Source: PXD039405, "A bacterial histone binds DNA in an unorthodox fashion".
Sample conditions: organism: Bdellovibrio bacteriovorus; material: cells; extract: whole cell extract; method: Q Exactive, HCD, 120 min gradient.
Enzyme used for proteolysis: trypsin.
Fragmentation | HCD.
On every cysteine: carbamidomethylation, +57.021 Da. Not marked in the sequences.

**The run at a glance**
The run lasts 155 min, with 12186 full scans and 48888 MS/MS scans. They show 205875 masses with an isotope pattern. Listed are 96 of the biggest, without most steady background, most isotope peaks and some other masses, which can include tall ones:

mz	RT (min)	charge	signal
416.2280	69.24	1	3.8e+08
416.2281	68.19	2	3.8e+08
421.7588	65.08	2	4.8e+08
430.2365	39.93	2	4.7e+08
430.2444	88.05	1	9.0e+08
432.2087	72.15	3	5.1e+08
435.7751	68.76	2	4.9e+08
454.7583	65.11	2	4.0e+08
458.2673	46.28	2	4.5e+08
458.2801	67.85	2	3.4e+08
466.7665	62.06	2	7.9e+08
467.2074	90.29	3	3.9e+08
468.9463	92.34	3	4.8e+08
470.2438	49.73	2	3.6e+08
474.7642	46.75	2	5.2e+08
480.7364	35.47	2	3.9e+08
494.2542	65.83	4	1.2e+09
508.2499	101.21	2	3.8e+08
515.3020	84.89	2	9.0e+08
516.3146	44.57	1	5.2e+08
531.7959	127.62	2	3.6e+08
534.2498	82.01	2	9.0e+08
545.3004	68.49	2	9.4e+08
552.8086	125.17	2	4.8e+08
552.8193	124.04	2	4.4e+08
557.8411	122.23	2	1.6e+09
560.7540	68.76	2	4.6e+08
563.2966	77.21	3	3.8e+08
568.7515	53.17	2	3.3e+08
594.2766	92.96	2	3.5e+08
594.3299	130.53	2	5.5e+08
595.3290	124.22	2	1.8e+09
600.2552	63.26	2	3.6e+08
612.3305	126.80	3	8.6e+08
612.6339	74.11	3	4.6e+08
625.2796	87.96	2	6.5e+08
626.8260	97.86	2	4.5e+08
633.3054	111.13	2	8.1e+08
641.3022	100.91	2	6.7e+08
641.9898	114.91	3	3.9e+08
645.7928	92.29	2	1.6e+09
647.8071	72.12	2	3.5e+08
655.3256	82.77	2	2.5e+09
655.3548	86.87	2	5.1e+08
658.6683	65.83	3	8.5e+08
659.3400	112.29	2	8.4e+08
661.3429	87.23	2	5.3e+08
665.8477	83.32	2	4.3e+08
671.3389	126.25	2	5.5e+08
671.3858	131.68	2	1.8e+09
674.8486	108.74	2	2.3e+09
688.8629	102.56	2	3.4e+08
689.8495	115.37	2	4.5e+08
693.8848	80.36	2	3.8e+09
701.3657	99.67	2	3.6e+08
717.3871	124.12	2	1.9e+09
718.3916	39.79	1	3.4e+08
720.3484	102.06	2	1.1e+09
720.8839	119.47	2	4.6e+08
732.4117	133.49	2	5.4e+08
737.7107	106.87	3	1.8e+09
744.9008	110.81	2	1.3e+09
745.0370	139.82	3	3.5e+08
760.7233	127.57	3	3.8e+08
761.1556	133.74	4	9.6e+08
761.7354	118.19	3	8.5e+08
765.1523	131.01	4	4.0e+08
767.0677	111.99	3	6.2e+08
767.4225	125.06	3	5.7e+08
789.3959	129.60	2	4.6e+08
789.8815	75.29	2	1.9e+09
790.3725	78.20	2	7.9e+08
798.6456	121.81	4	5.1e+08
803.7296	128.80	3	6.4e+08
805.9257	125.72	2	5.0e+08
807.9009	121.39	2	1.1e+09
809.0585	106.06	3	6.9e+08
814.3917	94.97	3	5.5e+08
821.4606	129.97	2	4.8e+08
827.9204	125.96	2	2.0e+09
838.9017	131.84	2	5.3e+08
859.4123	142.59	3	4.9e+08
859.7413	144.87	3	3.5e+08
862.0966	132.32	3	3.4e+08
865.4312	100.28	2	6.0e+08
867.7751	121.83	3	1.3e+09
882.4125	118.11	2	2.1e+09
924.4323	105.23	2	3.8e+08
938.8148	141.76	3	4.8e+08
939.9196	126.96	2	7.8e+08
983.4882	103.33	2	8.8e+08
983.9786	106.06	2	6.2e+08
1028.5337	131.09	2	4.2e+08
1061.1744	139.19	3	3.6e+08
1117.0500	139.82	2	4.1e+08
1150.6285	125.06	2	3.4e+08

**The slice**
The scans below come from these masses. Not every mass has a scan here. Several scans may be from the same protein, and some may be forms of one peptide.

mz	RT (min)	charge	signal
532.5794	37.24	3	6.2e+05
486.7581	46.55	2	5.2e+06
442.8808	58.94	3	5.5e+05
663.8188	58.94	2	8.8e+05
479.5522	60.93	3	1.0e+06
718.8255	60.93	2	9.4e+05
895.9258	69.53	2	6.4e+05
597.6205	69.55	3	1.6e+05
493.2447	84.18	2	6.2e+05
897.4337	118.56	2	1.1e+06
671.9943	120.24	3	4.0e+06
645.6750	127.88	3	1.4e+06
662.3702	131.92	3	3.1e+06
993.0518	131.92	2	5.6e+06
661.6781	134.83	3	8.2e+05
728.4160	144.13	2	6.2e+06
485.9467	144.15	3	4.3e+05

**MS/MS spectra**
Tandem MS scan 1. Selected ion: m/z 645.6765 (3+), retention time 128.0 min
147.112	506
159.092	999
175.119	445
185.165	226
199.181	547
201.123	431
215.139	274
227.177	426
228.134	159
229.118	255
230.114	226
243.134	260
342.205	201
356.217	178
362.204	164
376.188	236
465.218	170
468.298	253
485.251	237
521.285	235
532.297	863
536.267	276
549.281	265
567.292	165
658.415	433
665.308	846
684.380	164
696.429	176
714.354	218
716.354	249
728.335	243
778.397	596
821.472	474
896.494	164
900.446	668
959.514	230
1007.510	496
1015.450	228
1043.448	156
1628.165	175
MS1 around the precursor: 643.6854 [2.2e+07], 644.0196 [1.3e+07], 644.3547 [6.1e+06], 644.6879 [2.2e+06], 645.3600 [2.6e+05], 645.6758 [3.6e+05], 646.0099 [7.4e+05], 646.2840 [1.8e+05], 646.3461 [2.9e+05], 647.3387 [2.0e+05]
Assignments:
y1+ +K 147.112
y3+ +SQ 362.204
y5+ +SS 536.267
y6+ +E 665.308
y7+ +I 778.397
y9+ +TQ 1007.510
b2+ +IL 227.177
b3+ +E 356.217
b6+ +LVQ 696.429
a2+ 199.181
Suggested sequence: ILELVQTMTQIESSSQK
P(correct): 99%
Source protein: MCP chemotaxis protein (MCP, Q6MKA3)
Looks chimeric with: NHTTIFSEWYALDLVK/3 at m/z 646.33, with b5+ 567.292, y6+ 658.415, b6+ 714.354, y7+ 821.472

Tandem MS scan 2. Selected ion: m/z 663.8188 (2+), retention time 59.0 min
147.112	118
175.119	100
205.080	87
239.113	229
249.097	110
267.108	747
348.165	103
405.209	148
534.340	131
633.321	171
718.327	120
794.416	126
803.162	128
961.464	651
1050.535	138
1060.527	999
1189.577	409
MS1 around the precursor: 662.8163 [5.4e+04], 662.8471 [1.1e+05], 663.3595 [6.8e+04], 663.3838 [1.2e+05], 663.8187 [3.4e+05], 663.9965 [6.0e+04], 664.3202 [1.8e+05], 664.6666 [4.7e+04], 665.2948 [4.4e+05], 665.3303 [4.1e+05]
Assignments:
y1+ +R 175.119
y3+ +TE 405.209
y5+ +ID 633.321
y9+ 961.464
y10+ +V 1060.527
y11+ +E 1189.577
b2+ +HE 267.108
b2-H2O+ 249.097
b3-H2O+ 348.165
a2+ 239.113
Suggested sequence: HEVGGVDIDTER
P(correct): 99%
Source protein: MCP chemotaxis protein (MCP, Q6MKA3)

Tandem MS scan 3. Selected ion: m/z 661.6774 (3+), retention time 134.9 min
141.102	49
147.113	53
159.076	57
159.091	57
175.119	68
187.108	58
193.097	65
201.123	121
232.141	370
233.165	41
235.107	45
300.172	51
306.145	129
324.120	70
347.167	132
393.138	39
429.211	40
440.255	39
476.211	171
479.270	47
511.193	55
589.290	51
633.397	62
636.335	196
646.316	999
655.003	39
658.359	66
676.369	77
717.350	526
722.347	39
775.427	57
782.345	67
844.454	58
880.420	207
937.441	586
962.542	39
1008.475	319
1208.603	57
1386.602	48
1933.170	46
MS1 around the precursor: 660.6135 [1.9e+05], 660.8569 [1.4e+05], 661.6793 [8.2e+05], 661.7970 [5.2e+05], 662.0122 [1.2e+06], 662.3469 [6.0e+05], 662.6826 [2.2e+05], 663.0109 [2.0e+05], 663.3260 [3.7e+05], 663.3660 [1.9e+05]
Assignments:
y1+ +R 175.119
y2+ +G 232.141
y3+ +D 347.167
y4+ +E 476.211
y5+ +L 589.290
y6+ +G 646.316
y7+ +A 717.350
y8+ +Y 880.420
y9+ +G 937.441
y10+ +A 1008.475
y12+ +SL 1208.603
b2+ +TG 159.076
b3+ +F 306.145
b7+ 676.369
b8+ +V 775.427
b7-H2O+ 658.359
b9-H2O+ 844.454
internal-VS 187.108
internal-SL 201.123
internal-YA 235.107
Suggested sequence: TGFLTGVVSLAGYAGLEDGR
P(correct): 99%
Source protein: D-Ala-D-Ala carboxypeptidase 3 (S13) family (dacB, Q6MIC0)

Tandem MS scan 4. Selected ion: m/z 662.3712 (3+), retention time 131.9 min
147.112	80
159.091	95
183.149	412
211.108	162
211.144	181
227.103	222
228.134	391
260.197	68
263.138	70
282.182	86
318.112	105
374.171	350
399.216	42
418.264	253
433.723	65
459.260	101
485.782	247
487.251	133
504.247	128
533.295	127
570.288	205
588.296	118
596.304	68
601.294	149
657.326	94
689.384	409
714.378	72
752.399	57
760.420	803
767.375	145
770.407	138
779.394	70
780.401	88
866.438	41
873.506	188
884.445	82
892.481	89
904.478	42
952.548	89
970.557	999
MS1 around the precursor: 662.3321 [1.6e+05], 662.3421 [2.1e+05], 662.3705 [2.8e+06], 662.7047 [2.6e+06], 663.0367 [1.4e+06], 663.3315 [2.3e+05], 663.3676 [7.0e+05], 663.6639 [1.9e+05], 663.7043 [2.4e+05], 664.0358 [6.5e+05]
Assignments:
y1+ +K 147.112
y2+ +L 260.197
y4+ +GT 418.264
y5+ +D 533.295
y7+ +GV 689.384
y8+ +A 760.420
y9+ +I 873.506
y10+ +P 970.557
y10++ 485.782
b2+ +VQ 228.134
b5+ +PEF 601.294
b6+ +L 714.378
y10-H2O+ 952.548
b2-NH3+ 211.108
b8-H2O+ 884.445
internal-LP-CO 183.149
internal-LP 211.144
internal-PE 227.103
internal-PIA 282.182
internal-PEF 374.171
Suggested sequence: VQPEFLTSLPIAGVDGTLK
P(correct): 99%
Source protein: D-Ala-D-Ala carboxypeptidase 3 (S13) family (dacB, Q6MIC0)

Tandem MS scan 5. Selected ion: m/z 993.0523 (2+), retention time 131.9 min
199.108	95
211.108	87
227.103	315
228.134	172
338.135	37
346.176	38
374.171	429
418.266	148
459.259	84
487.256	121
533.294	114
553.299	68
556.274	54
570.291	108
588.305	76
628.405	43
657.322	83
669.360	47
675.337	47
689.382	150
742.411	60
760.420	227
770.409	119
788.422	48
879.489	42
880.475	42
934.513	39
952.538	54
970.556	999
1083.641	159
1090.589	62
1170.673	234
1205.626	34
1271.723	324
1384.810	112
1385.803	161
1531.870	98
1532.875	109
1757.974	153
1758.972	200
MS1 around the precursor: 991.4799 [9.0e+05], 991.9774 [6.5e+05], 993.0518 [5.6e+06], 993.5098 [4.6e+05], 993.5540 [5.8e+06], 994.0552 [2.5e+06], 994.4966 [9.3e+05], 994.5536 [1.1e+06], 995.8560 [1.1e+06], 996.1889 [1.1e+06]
The same neutral mass as scan 4, in a different charge state and at about the same time. Recurring here: that scan's b2+, y4+, y5+, y7+, y8+ and y10+.
Assignments:
y4+ 418.266
y5+ +D 533.294
y7+ +GV 689.382
y8+ +A 760.420
y10+ +PI 970.556
y11+ +L 1083.641
y12+ +S 1170.673
y13+ +T 1271.723
y14+ +L 1384.810
y15+ +F 1531.870
y17+ +PE 1757.974
y17++ 879.489
b2+ +VQ 228.134
y8-H2O+ 742.411
y10-H2O+ 952.538
y18-H2O++ 934.513
b2-NH3+ 211.108
internal-PE-CO 199.108
internal-PE 227.103
internal-PEF 374.171
internal-PEFL 487.256
internal-PIAGVD 553.299
internal-PEFLT 588.305
internal-PEFLTS 675.337
y14+ M+1 1385.803
y15+ M+1 1532.875
y17+ M+1 1758.972
Suggested sequence: VQPEFLTSLPIAGVDGTLK
P(correct): 99%
Source protein: D-Ala-D-Ala carboxypeptidase 3 (S13) family (dacB, Q6MIC0)

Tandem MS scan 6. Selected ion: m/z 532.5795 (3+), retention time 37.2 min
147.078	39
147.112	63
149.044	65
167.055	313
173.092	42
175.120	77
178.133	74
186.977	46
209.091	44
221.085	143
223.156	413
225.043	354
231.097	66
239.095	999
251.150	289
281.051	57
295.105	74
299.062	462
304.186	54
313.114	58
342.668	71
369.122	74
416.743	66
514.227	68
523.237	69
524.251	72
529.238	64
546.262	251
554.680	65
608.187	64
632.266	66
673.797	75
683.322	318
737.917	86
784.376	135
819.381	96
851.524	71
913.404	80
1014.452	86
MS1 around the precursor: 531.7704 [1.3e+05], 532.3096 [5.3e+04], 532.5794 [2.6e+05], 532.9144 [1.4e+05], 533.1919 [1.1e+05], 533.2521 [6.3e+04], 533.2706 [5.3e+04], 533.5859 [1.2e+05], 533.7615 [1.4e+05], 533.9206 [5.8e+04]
Assignments:
y1+ +R 175.120
y4+ +QQD 546.262
y6+ +TH 784.376
y8+ +TE 1014.452
b2+ +HL 251.150
b6+ 683.322
b8+ +ET 913.404
y4-NH3+ 529.238
a2+ 223.156
Suggested sequence: HLAMETETHQQDR
P(correct): 99%
Source protein: MCP chemotaxis protein (MCP, Q6MKA3)

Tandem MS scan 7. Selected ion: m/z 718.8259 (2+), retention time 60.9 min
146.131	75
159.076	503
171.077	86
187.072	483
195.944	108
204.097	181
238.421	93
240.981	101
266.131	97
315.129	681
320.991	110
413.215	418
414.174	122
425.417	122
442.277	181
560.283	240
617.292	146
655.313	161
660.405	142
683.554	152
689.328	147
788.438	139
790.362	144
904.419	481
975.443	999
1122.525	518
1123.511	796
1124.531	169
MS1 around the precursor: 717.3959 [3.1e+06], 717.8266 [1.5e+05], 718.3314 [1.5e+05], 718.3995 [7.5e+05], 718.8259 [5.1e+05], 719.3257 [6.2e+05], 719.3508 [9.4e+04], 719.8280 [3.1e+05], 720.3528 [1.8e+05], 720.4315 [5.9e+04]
Assignments:
y3+ +HEK 413.215
y4+ +F 560.283
y5+ +E 689.328
y6+ +T 790.362
y7+ +N 904.419
y8+ +A 975.443
y9+ +F 1122.525
b2+ +DA 187.072
b3+ +Q 315.129
a2+ 159.076
Suggested sequence: DAQFANTEFHEK
P(correct): 99%
Source protein: MCP chemotaxis protein (MCP, Q6MKA3)

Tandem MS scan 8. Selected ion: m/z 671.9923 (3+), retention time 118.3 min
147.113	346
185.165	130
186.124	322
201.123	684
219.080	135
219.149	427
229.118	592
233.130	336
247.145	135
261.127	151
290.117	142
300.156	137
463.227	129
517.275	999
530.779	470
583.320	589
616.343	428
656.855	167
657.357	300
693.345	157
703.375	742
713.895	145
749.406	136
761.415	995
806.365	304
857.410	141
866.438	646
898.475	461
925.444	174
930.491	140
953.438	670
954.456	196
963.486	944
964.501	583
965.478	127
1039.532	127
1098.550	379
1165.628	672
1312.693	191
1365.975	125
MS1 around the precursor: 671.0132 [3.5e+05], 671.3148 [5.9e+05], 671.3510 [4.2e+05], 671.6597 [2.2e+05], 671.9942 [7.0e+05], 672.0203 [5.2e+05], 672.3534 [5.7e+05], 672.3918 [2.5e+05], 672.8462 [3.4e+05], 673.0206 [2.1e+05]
Assignments: no assignments
Suggested sequence: none found
A peptide near this m/z would explain some peaks: DIAAM[+15.9949]AIFPAVHPLTSTSR/3 at m/z 672.02, with b2+ 229.118, b3+ 300.156, y7+ 761.415, y8+ 898.475, y11+ 1165.628, y12+ 1312.693

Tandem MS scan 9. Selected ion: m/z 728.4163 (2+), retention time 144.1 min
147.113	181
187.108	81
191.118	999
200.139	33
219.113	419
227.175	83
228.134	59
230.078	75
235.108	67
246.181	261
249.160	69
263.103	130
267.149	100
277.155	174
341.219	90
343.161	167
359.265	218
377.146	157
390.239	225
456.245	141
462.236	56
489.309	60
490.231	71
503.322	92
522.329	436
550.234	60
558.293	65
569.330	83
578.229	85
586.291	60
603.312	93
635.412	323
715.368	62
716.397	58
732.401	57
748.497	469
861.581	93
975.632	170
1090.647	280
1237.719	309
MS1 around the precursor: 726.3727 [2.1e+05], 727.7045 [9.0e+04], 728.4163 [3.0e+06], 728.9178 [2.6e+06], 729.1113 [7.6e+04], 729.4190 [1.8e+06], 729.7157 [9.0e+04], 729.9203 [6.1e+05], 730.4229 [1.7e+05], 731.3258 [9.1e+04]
Assignments:
y1+ +K 147.113
y2+ +V 246.181
y3+ +L 359.265
y4+ +Y 522.329
y5+ +I 635.412
y6+ +L 748.497
y7+ +L 861.581
y8+ +N 975.632
y9+ +D 1090.647
y10+ +F 1237.719
b2+ +AF 219.113
b5-NH3+ 578.229
a2+ 191.118
internal-NL-CO 200.139
internal-LL 227.175
internal-NL 228.134
internal-DN 230.078
internal-FD-CO 235.108
internal-IY-CO 249.160
internal-FD 263.103
internal-IY 277.155
internal-NLL 341.219
internal-DNL 343.161
internal-FDN 377.146
internal-LIY 390.239
internal-DNLL 456.245
internal-IYLV 489.309
internal-FDNL 490.231
internal-LLIY 503.322
Suggested sequence: AFFDNLLIYLVK
P(correct): 99%
Source protein: D-Ala-D-Ala carboxypeptidase 3 (S13) family (dacB, Q6MIC0)

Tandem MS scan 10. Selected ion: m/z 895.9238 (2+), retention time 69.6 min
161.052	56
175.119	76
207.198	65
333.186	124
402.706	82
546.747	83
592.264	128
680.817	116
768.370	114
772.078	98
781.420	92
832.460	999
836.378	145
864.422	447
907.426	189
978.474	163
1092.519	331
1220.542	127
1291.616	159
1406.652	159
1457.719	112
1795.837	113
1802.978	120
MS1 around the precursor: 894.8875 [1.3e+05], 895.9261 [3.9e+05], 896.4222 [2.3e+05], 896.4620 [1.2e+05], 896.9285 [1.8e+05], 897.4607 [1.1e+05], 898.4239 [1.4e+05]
Assignments:
y1+ +R 175.119
y3+ +SA 333.186
y6+ +SGD 592.264
y8+ +ML 836.378
y9+ +A 907.426
y10+ +A 978.474
y11+ +N 1092.519
y13+ +AQ 1291.616
Suggested sequence: LNTGNAQNAAMLSGDSAR
P(correct): 90%
Source protein: MCP chemotaxis protein (MCP, Q6MKA3)

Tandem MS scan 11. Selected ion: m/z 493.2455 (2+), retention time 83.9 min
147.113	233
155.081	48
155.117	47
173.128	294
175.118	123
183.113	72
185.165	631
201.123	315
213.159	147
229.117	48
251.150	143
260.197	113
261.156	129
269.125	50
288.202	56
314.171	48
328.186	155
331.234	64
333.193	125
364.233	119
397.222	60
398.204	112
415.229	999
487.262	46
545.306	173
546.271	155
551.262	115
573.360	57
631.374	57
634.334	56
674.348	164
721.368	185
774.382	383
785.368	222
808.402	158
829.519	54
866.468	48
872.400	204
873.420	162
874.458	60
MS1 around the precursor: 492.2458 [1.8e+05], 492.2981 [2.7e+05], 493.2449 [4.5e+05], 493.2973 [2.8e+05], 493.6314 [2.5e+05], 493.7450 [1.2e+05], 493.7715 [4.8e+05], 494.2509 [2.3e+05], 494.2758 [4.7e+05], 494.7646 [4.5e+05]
Assignments:
y1+ +K 147.113
y2+ +W 333.193
y4+ +AM[+15.9949] 551.262
y6+ +SF 785.368
y7+ +S 872.400
b2+ +LS 201.123
y5-CH4SO+ 634.334
y6-CH4SO+ 721.368
y7-CH4SO+ 808.402
b2-H2O+ 183.113
a2+ 173.128
Suggested sequence: LSSFAM[+15.9949]WK
P(correct): 70%
Lower-ranked matches: ISSFAM[+15.9949]WK - 25%
Source protein: D-Ala-D-Ala carboxypeptidase 3 (S13) family (dacB, Q6MIC0)
Looks chimeric with: LVDLMPGNK/2 at m/z 493.77, with b2+ 213.159, y2+ 261.156, b3+ 328.186, y4+ 415.229, y5+ 546.271, y7+ 774.382

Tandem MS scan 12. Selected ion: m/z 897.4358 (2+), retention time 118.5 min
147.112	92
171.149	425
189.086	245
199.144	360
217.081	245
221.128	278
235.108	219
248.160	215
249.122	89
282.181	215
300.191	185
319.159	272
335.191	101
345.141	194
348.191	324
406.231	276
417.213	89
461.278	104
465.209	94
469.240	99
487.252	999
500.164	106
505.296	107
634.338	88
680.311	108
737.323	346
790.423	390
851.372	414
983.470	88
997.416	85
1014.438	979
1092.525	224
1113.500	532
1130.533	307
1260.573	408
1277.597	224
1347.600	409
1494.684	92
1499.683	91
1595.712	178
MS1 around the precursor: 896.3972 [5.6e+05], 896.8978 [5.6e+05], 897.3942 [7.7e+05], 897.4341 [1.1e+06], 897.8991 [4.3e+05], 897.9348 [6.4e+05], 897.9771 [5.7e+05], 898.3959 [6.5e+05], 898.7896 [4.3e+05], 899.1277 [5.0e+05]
Assignments:
y1+ +K 147.112
y2+ +T 248.160
y6+ 680.311
y7+ +G 737.323
y8+ +N 851.372
y9+ +Y 1014.438
y10+ +V 1113.500
y11+ +F 1260.573
y12+ +S 1347.600
y13+ +F 1494.684
y14+ +T 1595.712
b2+ +VV 199.144
b3+ +T 300.191
y9-NH3+ 997.416
b3-H2O+ 282.181
a2+ 171.149
internal-ST 189.086
internal-TD 217.081
internal-TF-CO 221.128
internal-FS 235.108
internal-TF 249.122
internal-VTF 348.191
Suggested sequence: VVTFSFVYNGSTDETK
P(correct): 99%
Source protein: D-Ala-D-Ala carboxypeptidase 3 (S13) family (dacB, Q6MIC0)

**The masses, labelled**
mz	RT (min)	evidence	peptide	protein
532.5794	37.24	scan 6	HLAMETETHQQDR	MCP
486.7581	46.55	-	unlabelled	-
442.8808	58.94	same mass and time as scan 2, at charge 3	HEVGGVDIDTER	MCP
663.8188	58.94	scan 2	HEVGGVDIDTER	MCP
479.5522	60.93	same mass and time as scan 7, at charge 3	DAQFANTEFHEK	MCP
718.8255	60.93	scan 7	DAQFANTEFHEK	MCP
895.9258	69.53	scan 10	LNTGNAQNAAMLSGDSAR	MCP
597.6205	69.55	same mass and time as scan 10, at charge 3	LNTGNAQNAAMLSGDSAR	MCP
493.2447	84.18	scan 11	LSSFAM[+15.9949]WK (I or L uncertain)	dacB
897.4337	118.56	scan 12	VVTFSFVYNGSTDETK	dacB
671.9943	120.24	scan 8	unlabelled	-
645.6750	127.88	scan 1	ILELVQTMTQIESSSQK	MCP
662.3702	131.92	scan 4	VQPEFLTSLPIAGVDGTLK	dacB
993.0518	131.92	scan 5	VQPEFLTSLPIAGVDGTLK	dacB
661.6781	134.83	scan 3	TGFLTGVVSLAGYAGLEDGR	dacB
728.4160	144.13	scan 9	AFFDNLLIYLVK	dacB
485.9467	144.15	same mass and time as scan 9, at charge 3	AFFDNLLIYLVK	dacB

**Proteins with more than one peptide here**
- Scans 1, 2, 6, 7 and 10: 5 peptides of MCP chemotaxis protein (MCP, Q6MKA3). These scans cover residues 78-90, 123-134, 268-279, 401-418 and 427-443 of its 601 residues.
- Scans 3, 4, 5, 9, 11 and 12: 5 peptides of D-Ala-D-Ala carboxypeptidase 3 (S13) family (dacB, Q6MIC0). These scans cover residues 335-342, 353-371, 387-422 and 425-436 of its 436 residues.